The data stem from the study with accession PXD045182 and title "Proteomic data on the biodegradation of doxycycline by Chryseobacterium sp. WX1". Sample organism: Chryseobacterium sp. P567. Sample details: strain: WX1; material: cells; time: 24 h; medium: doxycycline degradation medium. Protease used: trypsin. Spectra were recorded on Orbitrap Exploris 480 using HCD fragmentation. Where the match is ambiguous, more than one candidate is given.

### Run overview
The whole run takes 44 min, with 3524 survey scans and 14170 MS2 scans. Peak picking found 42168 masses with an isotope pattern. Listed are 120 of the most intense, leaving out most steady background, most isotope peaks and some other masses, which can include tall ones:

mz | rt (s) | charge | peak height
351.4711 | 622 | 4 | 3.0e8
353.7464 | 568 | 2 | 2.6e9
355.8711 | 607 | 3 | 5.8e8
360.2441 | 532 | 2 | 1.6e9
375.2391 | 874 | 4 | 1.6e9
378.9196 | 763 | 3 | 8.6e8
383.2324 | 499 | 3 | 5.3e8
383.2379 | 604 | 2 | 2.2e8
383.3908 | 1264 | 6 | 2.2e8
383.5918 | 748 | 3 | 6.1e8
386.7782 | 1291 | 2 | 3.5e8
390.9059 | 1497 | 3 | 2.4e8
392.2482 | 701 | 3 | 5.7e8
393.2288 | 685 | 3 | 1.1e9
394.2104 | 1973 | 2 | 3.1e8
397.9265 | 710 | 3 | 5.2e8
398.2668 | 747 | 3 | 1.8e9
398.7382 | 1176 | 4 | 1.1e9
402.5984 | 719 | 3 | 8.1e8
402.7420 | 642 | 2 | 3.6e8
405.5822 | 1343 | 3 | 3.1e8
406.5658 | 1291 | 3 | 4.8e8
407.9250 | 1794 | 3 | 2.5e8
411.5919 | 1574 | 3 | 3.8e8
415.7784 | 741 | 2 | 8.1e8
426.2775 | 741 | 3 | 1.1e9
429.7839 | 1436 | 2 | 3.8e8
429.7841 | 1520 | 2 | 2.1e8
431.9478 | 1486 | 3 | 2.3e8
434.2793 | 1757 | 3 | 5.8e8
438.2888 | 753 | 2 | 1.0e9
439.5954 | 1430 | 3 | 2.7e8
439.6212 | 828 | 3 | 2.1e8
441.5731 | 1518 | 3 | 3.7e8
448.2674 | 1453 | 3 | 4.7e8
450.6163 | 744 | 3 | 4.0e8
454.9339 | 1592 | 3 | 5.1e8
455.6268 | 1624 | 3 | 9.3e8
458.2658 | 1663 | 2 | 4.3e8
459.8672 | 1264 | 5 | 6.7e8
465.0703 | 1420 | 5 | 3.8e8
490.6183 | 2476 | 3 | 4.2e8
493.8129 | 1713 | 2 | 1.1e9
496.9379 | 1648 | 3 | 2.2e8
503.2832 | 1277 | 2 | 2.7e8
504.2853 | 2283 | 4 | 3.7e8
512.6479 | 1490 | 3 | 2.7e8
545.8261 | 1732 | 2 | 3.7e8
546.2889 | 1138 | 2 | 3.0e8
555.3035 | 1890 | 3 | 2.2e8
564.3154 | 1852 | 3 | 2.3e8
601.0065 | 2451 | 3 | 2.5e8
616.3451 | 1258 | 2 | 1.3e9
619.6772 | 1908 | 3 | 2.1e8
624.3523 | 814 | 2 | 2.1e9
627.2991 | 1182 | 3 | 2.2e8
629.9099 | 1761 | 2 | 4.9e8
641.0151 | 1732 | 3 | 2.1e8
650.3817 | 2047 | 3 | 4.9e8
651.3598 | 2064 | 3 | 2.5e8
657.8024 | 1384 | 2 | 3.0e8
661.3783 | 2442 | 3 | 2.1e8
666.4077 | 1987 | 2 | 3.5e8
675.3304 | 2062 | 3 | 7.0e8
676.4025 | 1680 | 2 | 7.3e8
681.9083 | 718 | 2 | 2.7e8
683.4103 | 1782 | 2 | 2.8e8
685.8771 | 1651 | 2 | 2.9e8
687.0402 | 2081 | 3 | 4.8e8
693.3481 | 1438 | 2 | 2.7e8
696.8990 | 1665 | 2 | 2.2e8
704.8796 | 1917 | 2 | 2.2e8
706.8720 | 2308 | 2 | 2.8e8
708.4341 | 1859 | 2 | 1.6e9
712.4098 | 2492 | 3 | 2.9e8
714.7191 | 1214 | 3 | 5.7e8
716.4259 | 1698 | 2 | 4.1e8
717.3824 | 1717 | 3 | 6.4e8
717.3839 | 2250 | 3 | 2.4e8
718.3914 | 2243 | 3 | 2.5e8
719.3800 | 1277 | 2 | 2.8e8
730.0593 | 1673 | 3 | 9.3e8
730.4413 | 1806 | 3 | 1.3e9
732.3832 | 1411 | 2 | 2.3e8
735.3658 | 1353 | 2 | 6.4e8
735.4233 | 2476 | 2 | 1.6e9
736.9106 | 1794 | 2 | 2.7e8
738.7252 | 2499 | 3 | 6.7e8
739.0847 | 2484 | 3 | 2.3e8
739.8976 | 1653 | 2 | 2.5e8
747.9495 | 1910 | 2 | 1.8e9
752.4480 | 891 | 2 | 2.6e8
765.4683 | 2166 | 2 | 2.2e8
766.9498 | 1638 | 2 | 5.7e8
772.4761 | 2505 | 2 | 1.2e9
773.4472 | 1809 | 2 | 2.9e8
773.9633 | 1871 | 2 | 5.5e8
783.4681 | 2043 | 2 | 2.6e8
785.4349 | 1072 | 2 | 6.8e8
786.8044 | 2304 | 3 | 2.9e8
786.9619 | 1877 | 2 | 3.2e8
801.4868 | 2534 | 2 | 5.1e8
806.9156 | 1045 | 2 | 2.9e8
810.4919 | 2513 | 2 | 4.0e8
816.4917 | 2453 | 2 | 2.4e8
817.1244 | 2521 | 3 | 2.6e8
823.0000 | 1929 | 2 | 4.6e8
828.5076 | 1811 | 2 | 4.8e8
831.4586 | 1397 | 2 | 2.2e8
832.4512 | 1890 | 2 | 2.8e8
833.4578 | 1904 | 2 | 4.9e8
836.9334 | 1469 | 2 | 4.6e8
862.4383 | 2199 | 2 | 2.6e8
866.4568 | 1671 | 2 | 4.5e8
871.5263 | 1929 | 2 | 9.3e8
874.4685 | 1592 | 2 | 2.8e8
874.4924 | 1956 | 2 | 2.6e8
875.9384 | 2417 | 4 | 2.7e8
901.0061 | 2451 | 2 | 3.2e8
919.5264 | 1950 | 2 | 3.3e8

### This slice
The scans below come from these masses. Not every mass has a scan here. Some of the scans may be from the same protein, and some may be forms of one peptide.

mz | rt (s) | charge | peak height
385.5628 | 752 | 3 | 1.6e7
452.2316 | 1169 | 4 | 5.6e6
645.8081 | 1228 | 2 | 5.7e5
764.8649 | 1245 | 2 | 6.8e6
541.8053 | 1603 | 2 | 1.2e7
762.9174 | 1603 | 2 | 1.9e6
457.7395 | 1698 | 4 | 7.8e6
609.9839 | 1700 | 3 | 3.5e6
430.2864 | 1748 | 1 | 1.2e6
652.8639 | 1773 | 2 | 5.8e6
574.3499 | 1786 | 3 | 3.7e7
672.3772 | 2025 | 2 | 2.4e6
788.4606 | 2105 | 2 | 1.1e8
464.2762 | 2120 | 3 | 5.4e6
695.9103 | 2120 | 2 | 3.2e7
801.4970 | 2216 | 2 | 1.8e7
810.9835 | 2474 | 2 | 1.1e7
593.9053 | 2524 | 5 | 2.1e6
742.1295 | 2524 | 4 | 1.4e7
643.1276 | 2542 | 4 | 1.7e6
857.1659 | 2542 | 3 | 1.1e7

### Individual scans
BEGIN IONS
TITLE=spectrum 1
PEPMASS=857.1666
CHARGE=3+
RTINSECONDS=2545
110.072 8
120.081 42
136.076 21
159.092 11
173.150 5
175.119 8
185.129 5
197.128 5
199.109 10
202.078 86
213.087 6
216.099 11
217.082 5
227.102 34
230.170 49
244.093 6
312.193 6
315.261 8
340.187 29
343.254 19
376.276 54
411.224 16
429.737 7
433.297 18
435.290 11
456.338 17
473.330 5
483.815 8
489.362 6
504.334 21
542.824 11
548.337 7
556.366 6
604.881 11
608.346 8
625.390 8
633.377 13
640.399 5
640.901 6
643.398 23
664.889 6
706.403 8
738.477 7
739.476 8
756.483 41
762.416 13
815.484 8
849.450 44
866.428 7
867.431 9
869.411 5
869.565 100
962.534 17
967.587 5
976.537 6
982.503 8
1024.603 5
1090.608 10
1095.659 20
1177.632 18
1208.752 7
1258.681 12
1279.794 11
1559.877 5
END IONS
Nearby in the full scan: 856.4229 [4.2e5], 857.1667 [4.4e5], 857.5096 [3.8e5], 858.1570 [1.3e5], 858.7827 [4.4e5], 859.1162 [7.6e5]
Candidate peptides: {"[TMT6plex]-VGGISILPELALSQLSEEQK[TMT6plex]": 0.99}
Protein: LysR family transcriptional regulator (EG352_13535, A0A1Z3W5J5, Chryseobacterium indologenes)
Identified fragments: {"int(LA)": 185.129, "int(PE-CO)": 199.109, "int(SQ)": 216.099, "int(SE)": 217.082, "int(PE)": 227.102, "intact tag": 230.170, "int(LPE)": 340.187, "y1": 376.276, "int(PELA)": 411.224, "y2": 504.334, "b4": 556.366, "b5-H2O": 625.390, "y3": 633.377, "b5": 643.398, "b6-H2O": 738.477, "b6": 756.483, "y4": 762.416, "y5": 849.450, "b7": 869.565, "y6": 962.534, "b9": 1095.659, "y8": 1177.632, "b10": 1208.752, "b11": 1279.794}

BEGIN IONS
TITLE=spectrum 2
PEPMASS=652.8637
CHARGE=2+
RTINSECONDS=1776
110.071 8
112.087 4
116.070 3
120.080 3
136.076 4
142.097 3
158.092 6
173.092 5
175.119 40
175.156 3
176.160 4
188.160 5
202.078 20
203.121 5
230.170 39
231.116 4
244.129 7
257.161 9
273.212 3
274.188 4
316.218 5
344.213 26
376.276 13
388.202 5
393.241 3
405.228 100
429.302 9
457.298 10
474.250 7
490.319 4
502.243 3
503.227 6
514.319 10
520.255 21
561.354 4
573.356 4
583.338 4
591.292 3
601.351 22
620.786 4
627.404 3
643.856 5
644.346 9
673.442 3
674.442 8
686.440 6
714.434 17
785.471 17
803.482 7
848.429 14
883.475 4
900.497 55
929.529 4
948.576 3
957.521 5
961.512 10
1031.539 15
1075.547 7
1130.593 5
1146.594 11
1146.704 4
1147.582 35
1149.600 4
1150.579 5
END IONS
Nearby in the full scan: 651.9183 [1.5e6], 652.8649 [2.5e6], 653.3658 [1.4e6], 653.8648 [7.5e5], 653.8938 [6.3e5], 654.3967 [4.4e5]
Candidate peptides: {"[TMT6plex]-NLGSIADMVR": 0.99}
Protein: Small ribosomal subunit protein uS2 (rpsB, A0A411DHX8, Chryseobacterium indologenes)
Identified fragments: {"immonium R-NH3": 112.087, "y1-NH3": 158.092, "y1": 175.119, "int(MV-CO)": 203.121, "intact tag": 230.170, "int(MV)": 231.116, "y2-NH3": 257.161, "y2": 274.188, "a1": 316.218, "b1": 344.213, "y3-NH3": 388.202, "y3": 405.228, "a2": 429.302, "b2": 457.298, "y4-H2O": 502.243, "y4-NH3": 503.227, "b3": 514.319, "y4": 520.255, "a4": 573.356, "b4-H2O": 583.338, "y5": 591.292, "b4": 601.351, "p-H2O++": 643.856, "p-NH3++": 644.346, "a5": 686.440, "b5": 714.434, "b6": 785.471, "y8": 848.429, "b7-NH3": 883.475, "b7": 900.497, "y9": 961.512, "b8": 1031.539}

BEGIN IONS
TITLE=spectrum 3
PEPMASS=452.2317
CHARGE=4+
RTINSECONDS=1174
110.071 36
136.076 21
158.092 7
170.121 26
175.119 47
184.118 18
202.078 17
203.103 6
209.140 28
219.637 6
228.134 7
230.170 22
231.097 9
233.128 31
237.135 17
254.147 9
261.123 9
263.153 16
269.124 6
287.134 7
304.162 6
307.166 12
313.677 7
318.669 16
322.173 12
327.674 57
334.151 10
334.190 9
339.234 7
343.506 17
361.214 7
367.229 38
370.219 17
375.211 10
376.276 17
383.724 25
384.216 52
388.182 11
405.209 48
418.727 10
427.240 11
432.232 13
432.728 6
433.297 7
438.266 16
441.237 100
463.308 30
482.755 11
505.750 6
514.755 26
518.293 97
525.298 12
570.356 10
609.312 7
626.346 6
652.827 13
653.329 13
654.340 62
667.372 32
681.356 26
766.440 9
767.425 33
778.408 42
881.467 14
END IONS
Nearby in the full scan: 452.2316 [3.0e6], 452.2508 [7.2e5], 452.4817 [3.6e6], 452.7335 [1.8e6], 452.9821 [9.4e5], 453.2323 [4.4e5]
Candidate peptides: {"[TMT6plex]-HASELNM[Oxidation]PYITER": 0.99}
Protein: Small ribosomal subunit protein uS2 (rpsB, A0A411DHX8, Chryseobacterium indologenes)
Identified fragments: {"immonium H": 110.071, "immonium Y": 136.076, "y1-NH3": 158.092, "y1": 175.119, "b1++": 184.118, "int(TE-CO)": 203.103, "b2++": 219.637, "int(LN)": 228.134, "intact tag": 230.170, "int(TE)": 231.097, "int(PY-CO)": 233.128, "b3-H2O++": 254.147, "int(PY)": 261.123, "b3++": 263.153, "y2-NH3": 287.134, "y2": 304.162, "b4-H2O++": 318.669, "b4++": 327.674, "a1": 339.234, "b1": 367.229, "b5-H2O++": 375.211, "b5++": 384.216, "y3-NH3": 388.182, "y3": 405.209, "b6-H2O++": 432.232, "b6-NH3++": 432.728, "b2": 438.266, "b6++": 441.237, "b7-H2O++": 505.750, "b7++": 514.755, "y4": 518.293, "b3": 525.298, "a4": 626.346, "b4": 654.340, "y5": 681.356, "b5": 767.425, "y6": 778.408, "b6": 881.467}

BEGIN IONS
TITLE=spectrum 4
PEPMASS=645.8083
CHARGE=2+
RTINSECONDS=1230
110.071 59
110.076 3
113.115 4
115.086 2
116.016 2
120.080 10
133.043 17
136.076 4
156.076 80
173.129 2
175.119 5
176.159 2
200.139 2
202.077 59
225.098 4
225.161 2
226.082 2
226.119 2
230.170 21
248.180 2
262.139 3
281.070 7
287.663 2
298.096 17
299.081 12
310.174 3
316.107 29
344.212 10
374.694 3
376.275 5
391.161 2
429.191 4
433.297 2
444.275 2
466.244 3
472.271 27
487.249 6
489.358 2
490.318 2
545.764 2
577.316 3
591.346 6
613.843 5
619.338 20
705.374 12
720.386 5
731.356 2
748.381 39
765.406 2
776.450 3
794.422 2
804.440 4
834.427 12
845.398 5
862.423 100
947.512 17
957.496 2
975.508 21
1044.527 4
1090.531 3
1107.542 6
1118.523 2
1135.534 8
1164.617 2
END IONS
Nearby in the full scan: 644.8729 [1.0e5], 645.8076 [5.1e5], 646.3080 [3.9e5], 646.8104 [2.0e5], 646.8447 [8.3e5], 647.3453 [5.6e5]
Candidate peptides: {"[TMT6plex]-NQFENIC[Carbamidomethyl]H": 0.99}
Protein: LysR family transcriptional regulator (EG352_13535, A0A1Z3W5J5, Chryseobacterium indologenes)
Identified fragments: {"immonium H": 110.071, "immonium F": 120.080, "immonium C(cam)": 133.043, "y1": 156.076, "intact tag": 230.170, "y2-H2O": 298.096, "y2": 316.107, "b1": 344.212, "int(FEN)": 391.161, "y3": 429.191, "a2": 444.275, "b2": 472.271, "a3": 591.346, "b3": 619.338, "a4": 720.386, "b4-NH3": 731.356, "b4": 748.381, "a5": 834.427, "b5-NH3": 845.398, "b5": 862.423, "a6": 947.512, "b6-H2O": 957.496, "b6": 975.508, "a7": 1107.542, "b7": 1135.534}

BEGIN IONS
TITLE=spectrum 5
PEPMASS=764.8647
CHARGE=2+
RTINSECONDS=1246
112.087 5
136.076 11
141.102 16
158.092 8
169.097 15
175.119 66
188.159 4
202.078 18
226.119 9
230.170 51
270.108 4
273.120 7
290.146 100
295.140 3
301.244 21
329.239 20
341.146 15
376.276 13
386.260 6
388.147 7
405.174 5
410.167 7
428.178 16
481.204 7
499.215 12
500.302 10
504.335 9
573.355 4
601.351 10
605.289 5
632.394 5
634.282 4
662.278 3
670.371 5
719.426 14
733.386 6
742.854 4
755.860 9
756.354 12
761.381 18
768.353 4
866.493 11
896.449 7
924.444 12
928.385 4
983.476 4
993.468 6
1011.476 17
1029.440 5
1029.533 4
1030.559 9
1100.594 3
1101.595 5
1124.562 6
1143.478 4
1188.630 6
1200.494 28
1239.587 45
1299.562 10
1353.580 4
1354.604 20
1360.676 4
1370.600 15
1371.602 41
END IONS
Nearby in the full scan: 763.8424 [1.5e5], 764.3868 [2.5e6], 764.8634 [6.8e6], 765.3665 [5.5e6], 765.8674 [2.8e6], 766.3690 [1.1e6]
Candidate peptides: {"[TMT6plex]-VGNTC[Carbamidomethyl]YSIDDR": 0.99}
Protein: Type VI secretion system baseplate subunit TssF (EU348_02690, A0A411DIB3, Chryseobacterium indologenes)
Identified fragments: {"immonium R-NH3": 112.087, "immonium Y": 136.076, "y1-NH3": 158.092, "y1": 175.119, "intact tag": 230.170, "y2-NH3": 273.120, "y2": 290.146, "a1": 301.244, "b1": 329.239, "b2": 386.260, "y3-NH3": 388.147, "y3": 405.174, "b3": 500.302, "a4": 573.355, "b4": 601.351, "y5": 605.289, "a5": 733.386, "p-H2O++": 755.860, "p-NH3++": 756.354, "b5": 761.381, "y6": 768.353, "a6": 896.449, "b6": 924.444, "y7": 928.385, "a7": 983.476, "b7-H2O": 993.468, "b7": 1011.476, "y8": 1029.440, "b8": 1124.562, "y9": 1143.478, "y10": 1200.494, "b9": 1239.587, "b10": 1354.604}

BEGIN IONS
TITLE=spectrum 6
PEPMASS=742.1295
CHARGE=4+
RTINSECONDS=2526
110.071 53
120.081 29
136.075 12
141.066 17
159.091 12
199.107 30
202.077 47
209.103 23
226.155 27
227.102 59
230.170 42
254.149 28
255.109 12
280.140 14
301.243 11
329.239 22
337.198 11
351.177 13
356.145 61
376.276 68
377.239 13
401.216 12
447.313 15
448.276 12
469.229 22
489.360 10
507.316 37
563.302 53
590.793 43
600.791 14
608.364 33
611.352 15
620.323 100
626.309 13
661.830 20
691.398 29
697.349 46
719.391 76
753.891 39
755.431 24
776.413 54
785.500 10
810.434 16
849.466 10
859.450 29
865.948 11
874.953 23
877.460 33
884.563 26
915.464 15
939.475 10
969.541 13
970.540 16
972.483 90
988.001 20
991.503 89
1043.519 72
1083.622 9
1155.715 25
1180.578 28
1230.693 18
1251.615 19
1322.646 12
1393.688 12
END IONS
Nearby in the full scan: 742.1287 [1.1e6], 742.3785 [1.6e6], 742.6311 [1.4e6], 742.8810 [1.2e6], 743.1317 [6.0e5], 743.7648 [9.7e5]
Candidate peptides: {"[TMT6plex]-FADGVGTNPEELLAAAHAGC[Carbamidomethyl]FTMK[TMT6plex]": 0.99}
Protein: OsmC family peroxiredoxin (EU348_17860, A0A411DRE4, Chryseobacterium indologenes)
Identified fragments: {"immonium H": 110.071, "immonium F": 120.081, "int(PE-CO)": 199.107, "int(AH)": 209.103, "int(PE)": 227.102, "intact tag": 230.170, "int(AAH)": 280.140, "int(AAAH)": 351.177, "int(PEE)": 356.145, "y1": 376.276, "b1": 377.239, "b2": 448.276, "int(PEEL)": 469.229, "y2": 507.316, "b3": 563.302, "y8++": 590.793, "y3": 608.364, "b4": 620.323, "y9++": 626.309, "y10++": 661.830, "a5": 691.398, "y11++": 697.349, "b5": 719.391, "y12++": 753.891, "y4": 755.431, "b6": 776.413, "y13++": 810.434, "a7": 849.466, "b7-H2O": 859.450, "y14-H2O++": 865.948, "y14++": 874.953, "b7": 877.460, "y5": 915.464, "y15++": 939.475, "y6": 972.483, "y16++": 988.001, "b8": 991.503, "y7": 1043.519, "y8": 1180.578, "y9": 1251.615, "y10": 1322.646, "y11": 1393.688}

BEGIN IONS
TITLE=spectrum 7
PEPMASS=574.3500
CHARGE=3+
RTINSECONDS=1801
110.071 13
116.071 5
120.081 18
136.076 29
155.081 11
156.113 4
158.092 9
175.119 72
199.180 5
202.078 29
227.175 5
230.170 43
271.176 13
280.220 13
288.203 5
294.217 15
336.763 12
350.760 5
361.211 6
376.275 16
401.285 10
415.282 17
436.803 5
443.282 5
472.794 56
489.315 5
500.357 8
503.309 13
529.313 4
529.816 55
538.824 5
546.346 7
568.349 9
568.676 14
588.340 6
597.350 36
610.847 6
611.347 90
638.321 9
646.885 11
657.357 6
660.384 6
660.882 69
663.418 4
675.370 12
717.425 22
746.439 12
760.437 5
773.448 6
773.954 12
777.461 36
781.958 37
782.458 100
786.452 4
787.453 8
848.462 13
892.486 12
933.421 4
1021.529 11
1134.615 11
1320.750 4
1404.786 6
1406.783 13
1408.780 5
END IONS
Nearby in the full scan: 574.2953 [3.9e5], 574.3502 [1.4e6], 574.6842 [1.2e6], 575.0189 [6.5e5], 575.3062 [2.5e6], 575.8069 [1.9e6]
Candidate peptides: {"[TMT6plex]-K[TMT6plex]IEDNYVILR": 0.99}
Protein: Phenylalanine--tRNA ligase beta subunit (pheT, A0A411DMG8, Chryseobacterium indologenes)
Identified fragments: {"immonium Y": 136.076, "y1-NH3": 158.092, "y1": 175.119, "int(IL-CO)": 199.180, "int(IL)": 227.175, "intact tag": 230.170, "y2-NH3": 271.176, "y2": 288.203, "b1++": 294.217, "b2++": 350.760, "y3": 401.285, "b3++": 415.282, "b4++": 472.794, "y4": 500.357, "b5++": 529.816, "p-H2O+++": 568.349, "p-NH3+++": 568.676, "b6++": 611.347, "b7++": 660.882, "y5": 663.418, "b8++": 717.425, "y6-NH3": 760.437, "y6": 777.461, "y7": 892.486, "y8": 1021.529, "y9": 1134.615, "b7": 1320.750}

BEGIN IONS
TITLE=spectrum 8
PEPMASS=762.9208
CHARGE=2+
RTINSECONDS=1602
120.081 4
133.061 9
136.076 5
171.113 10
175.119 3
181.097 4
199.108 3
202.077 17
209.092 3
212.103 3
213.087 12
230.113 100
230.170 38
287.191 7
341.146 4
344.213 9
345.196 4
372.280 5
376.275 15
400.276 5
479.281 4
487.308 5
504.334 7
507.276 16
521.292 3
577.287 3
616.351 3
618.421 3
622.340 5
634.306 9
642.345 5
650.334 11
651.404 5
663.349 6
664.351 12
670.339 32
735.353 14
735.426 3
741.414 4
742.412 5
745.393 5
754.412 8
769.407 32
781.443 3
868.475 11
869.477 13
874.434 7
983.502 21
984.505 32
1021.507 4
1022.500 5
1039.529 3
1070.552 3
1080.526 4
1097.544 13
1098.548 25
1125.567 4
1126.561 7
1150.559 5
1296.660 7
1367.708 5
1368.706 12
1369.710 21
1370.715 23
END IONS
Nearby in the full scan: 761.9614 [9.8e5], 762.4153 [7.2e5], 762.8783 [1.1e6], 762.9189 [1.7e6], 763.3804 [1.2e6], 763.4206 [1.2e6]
Candidate peptides: {"[TMT6plex]-GISEEEFQK[TMT6plex]": 0.90}
Protein: OsmC family peroxiredoxin (EU348_17860, A0A411DRE4, Chryseobacterium indologenes)
Identified fragments: {"immonium F": 120.081, "intact tag": 230.170, "b1": 287.191, "a2": 372.280, "y1": 376.275, "b2": 400.276, "b3": 487.308, "y2": 504.334, "b4": 616.351, "y3": 651.404, "b5": 745.393, "p-NH3++": 754.412, "b6": 874.434, "b7": 1021.507, "y7": 1125.567}

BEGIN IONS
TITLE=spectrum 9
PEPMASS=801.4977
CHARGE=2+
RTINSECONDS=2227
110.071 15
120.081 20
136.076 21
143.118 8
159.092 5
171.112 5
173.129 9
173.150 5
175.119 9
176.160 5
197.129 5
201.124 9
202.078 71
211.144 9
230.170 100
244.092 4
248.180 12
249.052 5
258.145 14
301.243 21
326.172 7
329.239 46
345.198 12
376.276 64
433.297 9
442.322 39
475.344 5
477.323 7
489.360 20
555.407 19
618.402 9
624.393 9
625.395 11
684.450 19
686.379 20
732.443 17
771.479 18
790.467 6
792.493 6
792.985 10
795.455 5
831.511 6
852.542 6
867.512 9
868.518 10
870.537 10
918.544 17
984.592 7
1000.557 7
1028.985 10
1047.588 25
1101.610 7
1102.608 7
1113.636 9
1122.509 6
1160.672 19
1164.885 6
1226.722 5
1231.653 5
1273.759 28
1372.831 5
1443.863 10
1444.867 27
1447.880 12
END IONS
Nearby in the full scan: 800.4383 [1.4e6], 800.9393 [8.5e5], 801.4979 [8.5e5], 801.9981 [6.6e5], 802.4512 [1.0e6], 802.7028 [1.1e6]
Candidate peptides: {"[TMT6plex]-VIIESVNELK[TMT6plex]": 0.99}
Protein: LysR family transcriptional regulator (EG352_13535, A0A1Z3W5J5, Chryseobacterium indologenes)
Identified fragments: {"intact tag": 230.170, "int(NE)": 244.092, "a1": 301.243, "b1": 329.239, "y1": 376.276, "b2": 442.322, "y2": 489.360, "b3": 555.407, "y3": 618.402, "b4": 684.450, "y4": 732.443, "b5": 771.479, "p-H2O++": 792.493, "p-NH3++": 792.985, "y5": 831.511, "b6-H2O": 852.542, "y6": 918.544, "b7": 984.592, "y7": 1047.588, "b8": 1113.636, "y8": 1160.672, "b9": 1226.722, "y9": 1273.759}

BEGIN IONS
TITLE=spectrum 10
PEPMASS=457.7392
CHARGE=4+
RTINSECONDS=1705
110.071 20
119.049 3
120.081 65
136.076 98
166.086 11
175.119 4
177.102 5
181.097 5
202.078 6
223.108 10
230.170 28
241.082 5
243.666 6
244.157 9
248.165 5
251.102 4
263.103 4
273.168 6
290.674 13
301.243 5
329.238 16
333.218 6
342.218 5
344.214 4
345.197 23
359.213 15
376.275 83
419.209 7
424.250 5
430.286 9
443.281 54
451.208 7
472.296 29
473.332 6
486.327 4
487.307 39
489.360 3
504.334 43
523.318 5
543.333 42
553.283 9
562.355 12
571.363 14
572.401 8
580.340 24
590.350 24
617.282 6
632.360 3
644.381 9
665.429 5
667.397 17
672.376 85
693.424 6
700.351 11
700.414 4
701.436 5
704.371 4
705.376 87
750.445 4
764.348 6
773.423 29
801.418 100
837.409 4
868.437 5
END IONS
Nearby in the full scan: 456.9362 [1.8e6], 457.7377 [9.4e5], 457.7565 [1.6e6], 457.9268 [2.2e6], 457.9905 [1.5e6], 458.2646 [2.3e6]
Candidate peptides: {"[TMT6plex]-DLLEAGVHFGHM[Oxidation]TR": 0.90}
Protein: Small ribosomal subunit protein uS2 (rpsB, A0A411DHX8, Chryseobacterium indologenes)
Identified fragments: {"immonium H": 110.071, "immonium F": 120.081, "y1": 175.119, "intact tag": 230.170, "b1": 345.197, "y7-CH4SO++": 419.209, "a2": 430.286, "y7++": 451.208, "y5-CH4SO": 553.283, "b3": 571.363, "y5": 617.282, "y6-CH4SO": 700.351, "b4": 700.414, "y6": 764.348, "y7-CH4SO": 837.409}

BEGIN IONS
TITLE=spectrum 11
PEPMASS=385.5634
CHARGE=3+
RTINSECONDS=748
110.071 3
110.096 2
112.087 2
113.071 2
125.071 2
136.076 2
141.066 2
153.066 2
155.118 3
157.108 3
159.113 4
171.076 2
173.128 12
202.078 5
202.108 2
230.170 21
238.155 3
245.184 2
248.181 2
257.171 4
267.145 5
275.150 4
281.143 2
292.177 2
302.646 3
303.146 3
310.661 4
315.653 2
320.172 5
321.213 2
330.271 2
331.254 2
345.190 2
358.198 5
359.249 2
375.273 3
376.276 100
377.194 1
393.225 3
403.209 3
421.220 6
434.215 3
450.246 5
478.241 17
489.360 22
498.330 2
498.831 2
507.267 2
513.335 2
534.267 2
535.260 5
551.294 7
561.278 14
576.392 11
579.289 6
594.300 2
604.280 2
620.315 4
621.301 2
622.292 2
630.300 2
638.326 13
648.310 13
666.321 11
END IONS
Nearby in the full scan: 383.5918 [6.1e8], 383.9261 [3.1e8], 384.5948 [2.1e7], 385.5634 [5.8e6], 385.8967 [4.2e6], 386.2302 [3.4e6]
Candidate peptides: {"RYTGTSLK[TMT6plex]": 0.99}
Protein: Small ribosomal subunit protein bS18 (rpsR, A0A1Z3W0Y0, Chryseobacterium indologenes)
Identified fragments: {"immonium R-NH3": 112.087, "immonium Y": 136.076, "b3-H2O++": 202.108, "intact tag": 230.170, "y2++": 245.184, "b5-H2O++": 281.143, "a2": 292.177, "b2-NH3": 303.146, "b2": 320.172, "y1-NH3": 359.249, "y1": 376.276, "a3": 393.225, "b3-H2O": 403.209, "b3": 421.220, "a4": 450.246, "b4": 478.241, "y2": 489.360, "a5": 551.294, "b5-H2O": 561.278, "y3": 576.392, "b5": 579.289, "a6": 638.326, "b6-H2O": 648.310, "b6": 666.321}

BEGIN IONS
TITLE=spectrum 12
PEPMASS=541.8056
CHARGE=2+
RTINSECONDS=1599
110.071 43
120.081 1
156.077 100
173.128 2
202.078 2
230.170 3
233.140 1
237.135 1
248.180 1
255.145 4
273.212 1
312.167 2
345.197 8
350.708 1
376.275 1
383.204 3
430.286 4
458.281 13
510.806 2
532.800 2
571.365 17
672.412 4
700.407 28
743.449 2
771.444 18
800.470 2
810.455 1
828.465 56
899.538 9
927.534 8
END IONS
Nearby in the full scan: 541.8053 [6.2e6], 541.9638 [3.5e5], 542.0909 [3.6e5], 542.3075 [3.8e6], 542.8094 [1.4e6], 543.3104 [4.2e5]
Relative to scan 10, the neutral mass is about 745.33 Da lighter. Recurring here: that scan's b1, b3 and b4.
Candidate peptides: {"[TMT6plex]-DLLEAGVH": 0.99}
Protein: Small ribosomal subunit protein uS2 (rpsB, A0A411DHX8, Chryseobacterium indologenes)
Identified fragments: {"immonium H": 110.071, "y1": 156.077, "intact tag": 230.170, "y2-H2O": 237.135, "y2": 255.145, "y3": 312.167, "b1": 345.197, "y4": 383.204, "a2": 430.286, "b2": 458.281, "p-H2O++": 532.800, "b3": 571.365, "a4": 672.412, "b4": 700.407, "a5": 743.449, "b5": 771.444, "a6": 800.470, "b6-H2O": 810.455, "b6": 828.465, "a7": 899.538, "b7": 927.534}

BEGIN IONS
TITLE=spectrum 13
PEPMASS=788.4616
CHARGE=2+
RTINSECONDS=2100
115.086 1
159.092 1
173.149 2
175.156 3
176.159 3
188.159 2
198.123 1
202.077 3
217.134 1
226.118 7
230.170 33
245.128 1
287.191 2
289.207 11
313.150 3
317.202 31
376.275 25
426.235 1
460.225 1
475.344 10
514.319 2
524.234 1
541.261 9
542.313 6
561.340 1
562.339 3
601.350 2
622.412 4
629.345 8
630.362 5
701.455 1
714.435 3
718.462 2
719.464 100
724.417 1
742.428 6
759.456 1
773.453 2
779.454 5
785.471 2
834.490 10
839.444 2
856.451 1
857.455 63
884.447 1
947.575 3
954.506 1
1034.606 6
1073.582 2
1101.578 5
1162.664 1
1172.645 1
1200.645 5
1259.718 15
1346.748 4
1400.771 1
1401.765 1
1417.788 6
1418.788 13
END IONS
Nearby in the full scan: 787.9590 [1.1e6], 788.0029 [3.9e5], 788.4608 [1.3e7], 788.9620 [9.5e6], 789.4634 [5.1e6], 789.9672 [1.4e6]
Candidate peptides: {"[TMT6plex]-SPQSLDPFVK[TMT6plex]": 0.99}
Protein: Type VI secretion system baseplate subunit TssF (EU348_02690, A0A411DIB3, Chryseobacterium indologenes)
Identified fragments: {"int(PQ-CO)": 198.123, "int(PF-CO)": 217.134, "int(PQ)": 226.118, "intact tag": 230.170, "int(PF)": 245.128, "a1": 289.207, "int(PQS)": 313.150, "b1": 317.202, "y1": 376.275, "int(PQSL)": 426.235, "y2": 475.344, "a3": 514.319, "int(PQSLD)": 541.261, "b3": 542.313, "a4": 601.350, "y3": 622.412, "b4": 629.345, "y9++": 630.362, "y4-H2O": 701.455, "a5": 714.435, "y4": 719.464, "b5-H2O": 724.417, "b5": 742.428, "p-H2O++": 779.454, "y5": 834.490, "b6-H2O": 839.444, "b6": 857.455, "y6": 947.575, "b7": 954.506, "y7": 1034.606, "a8": 1073.582, "b8": 1101.578, "y8": 1162.664, "a9": 1172.645, "b9": 1200.645, "y9": 1259.718}

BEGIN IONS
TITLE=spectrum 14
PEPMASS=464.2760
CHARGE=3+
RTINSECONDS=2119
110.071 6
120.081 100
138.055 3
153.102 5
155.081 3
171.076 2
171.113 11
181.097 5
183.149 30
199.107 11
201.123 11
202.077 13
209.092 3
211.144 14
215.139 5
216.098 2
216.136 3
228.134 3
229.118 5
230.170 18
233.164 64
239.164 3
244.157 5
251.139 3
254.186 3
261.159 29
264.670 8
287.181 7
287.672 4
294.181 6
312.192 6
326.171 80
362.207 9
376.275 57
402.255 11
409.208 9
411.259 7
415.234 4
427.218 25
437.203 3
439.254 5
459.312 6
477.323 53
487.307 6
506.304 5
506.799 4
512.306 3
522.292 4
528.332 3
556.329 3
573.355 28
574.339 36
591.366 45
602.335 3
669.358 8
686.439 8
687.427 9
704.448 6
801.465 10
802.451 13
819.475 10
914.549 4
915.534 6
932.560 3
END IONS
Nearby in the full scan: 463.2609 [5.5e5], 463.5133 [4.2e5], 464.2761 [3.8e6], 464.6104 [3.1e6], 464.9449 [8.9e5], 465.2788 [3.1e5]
Candidate peptides: {"FLTPLDINTK[TMT6plex]": 0.99}
Protein: Small ribosomal subunit protein bS18 (rpsR, A0A1Z3W0Y0, Chryseobacterium indologenes)
Identified fragments: {"immonium F": 120.081, "int(TP-CO)": 171.113, "int(TP-H2O)": 181.097, "int(PL-CO)": 183.149, "int(TP)": 199.107, "int(LD-CO)": 201.123, "int(PL)": 211.144, "int(LT)": 215.139, "int(NT)": 216.098, "int(IN)": 228.134, "int(LD)": 229.118, "intact tag": 230.170, "a2": 233.164, "y2++": 239.164, "b2": 261.159, "y3-H2O++": 287.181, "y3-NH3++": 287.672, "int(LTP-H2O)": 294.181, "int(LTP)": 312.192, "int(PLD)": 326.171, "b3": 362.207, "y1": 376.275, "int(TPLD)": 427.218, "int(PLDI)": 439.254, "y2-H2O": 459.312, "y2": 477.323, "y7-H2O++": 506.304, "y7-NH3++": 506.799, "y3-H2O": 573.355, "y3-NH3": 574.339, "y3": 591.366, "b6-H2O": 669.358, "y4-H2O": 686.439, "y4-NH3": 687.427, "y4": 704.448, "y5-H2O": 801.465, "y5-NH3": 802.451, "y5": 819.475, "y6-H2O": 914.549, "y6-NH3": 915.534, "y6": 932.560}

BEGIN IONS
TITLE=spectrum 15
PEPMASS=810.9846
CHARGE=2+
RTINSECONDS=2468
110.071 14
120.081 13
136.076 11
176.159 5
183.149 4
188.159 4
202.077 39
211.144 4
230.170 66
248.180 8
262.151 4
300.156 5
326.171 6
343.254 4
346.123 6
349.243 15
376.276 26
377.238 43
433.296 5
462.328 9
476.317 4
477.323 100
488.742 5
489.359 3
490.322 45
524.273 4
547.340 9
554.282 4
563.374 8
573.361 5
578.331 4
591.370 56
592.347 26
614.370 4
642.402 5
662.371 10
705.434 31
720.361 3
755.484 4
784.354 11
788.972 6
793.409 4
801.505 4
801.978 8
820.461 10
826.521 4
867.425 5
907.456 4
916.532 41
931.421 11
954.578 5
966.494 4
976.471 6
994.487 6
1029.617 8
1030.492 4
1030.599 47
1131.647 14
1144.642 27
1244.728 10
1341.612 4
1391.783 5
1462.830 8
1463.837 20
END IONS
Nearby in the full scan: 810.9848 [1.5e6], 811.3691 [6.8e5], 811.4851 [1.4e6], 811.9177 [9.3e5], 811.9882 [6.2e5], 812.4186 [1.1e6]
Candidate peptides: {"[TMT6plex]-FLTPLDIN[Deamidated]TK[TMT6plex]": 0.99}
Protein: Small ribosomal subunit protein bS18 (rpsR, A0A1Z3W0Y0, Chryseobacterium indologenes)
Identified fragments: {"immonium F": 120.081, "int(PL-CO)": 183.149, "int(PL)": 211.144, "intact tag": 230.170, "int(PLD)": 326.171, "a1": 349.243, "y1": 376.276, "b1": 377.238, "a2": 462.328, "y2": 477.323, "b2": 490.322, "int(PLDIN[Deamidated])": 554.282, "a3": 563.374, "b3-H2O": 573.361, "b3": 591.370, "y3": 592.347, "y4": 705.434, "b5": 801.505, "p-H2O++": 801.978, "y5": 820.461, "b6": 916.532, "b7": 1029.617, "y7": 1030.599, "y8": 1131.647, "b8": 1144.642, "y9": 1244.728}

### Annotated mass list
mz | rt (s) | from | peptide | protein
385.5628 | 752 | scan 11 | RYTGTSLK[TMT6plex] | rpsR
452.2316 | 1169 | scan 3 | [TMT6plex]-HASELNM[Oxidation]PYITER | rpsB
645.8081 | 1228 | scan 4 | [TMT6plex]-NQFENIC[Carbamidomethyl]H | LysR family transcriptional regulator (A0A1Z3W5J5)
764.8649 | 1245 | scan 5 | [TMT6plex]-VGNTC[Carbamidomethyl]YSIDDR | Type VI secretion system baseplate subunit TssF (A0A411DIB3)
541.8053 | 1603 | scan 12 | [TMT6plex]-DLLEAGVH | rpsB
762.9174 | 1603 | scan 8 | [TMT6plex]-GISEEEFQK[TMT6plex] | OsmC family peroxiredoxin (A0A411DRE4)
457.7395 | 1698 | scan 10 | [TMT6plex]-DLLEAGVHFGHM[Oxidation]TR | rpsB
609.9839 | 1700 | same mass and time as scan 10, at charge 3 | [TMT6plex]-DLLEAGVHFGHM[Oxidation]TR | rpsB
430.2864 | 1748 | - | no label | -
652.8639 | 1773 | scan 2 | [TMT6plex]-NLGSIADMVR | rpsB
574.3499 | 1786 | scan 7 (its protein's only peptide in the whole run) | [TMT6plex]-K[TMT6plex]IEDNYVILR | pheT (rests on one peptide)
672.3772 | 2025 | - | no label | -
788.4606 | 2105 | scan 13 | [TMT6plex]-SPQSLDPFVK[TMT6plex] | Type VI secretion system baseplate subunit TssF (A0A411DIB3)
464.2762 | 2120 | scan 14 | FLTPLDINTK[TMT6plex] | rpsR
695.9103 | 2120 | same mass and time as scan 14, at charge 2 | FLTPLDINTK[TMT6plex] | rpsR
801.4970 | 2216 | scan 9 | [TMT6plex]-VIIESVNELK[TMT6plex] | LysR family transcriptional regulator (A0A1Z3W5J5)
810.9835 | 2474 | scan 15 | [TMT6plex]-FLTPLDIN[Deamidated]TK[TMT6plex] | rpsR
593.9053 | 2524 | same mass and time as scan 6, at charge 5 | [TMT6plex]-FADGVGTNPEELLAAAHAGC[Carbamidomethyl]FTMK[TMT6plex] | OsmC family peroxiredoxin (A0A411DRE4)
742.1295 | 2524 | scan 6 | [TMT6plex]-FADGVGTNPEELLAAAHAGC[Carbamidomethyl]FTMK[TMT6plex] | OsmC family peroxiredoxin (A0A411DRE4)
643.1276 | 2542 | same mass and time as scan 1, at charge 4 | [TMT6plex]-VGGISILPELALSQLSEEQK[TMT6plex] | LysR family transcriptional regulator (A0A1Z3W5J5)
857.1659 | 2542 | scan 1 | [TMT6plex]-VGGISILPELALSQLSEEQK[TMT6plex] | LysR family transcriptional regulator (A0A1Z3W5J5)

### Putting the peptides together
- Scans 1, 4 and 9: 3 peptides of LysR family transcriptional regulator (EG352_13535, A0A1Z3W5J5, Chryseobacterium indologenes). These scans cover residues 70-79, 203-210 and 238-257 of its 316 residues.
- Scans 2, 3, 10 and 12: 4 peptides of Small ribosomal subunit protein uS2 (rpsB, A0A411DHX8, Chryseobacterium indologenes). These scans cover residues 8-21, 83-95 and 147-156 of its 253 residues.
- Scans 5 and 13: 2 peptides of Type VI secretion system baseplate subunit TssF (EU348_02690, A0A411DIB3, Chryseobacterium indologenes). These scans cover residues 29-38 and 142-152 of its 627 residues.
- Scans 6 and 8: 2 peptides of OsmC family peroxiredoxin (EU348_17860, A0A411DRE4, Chryseobacterium indologenes). These scans cover residues 38-61 and 104-112 of its 139 residues.
- Scans 11, 14 and 15: 2 peptides of Small ribosomal subunit protein bS18 (rpsR, A0A1Z3W0Y0, Chryseobacterium indologenes). These scans cover residues 20-29 and 67-74 of its 100 residues.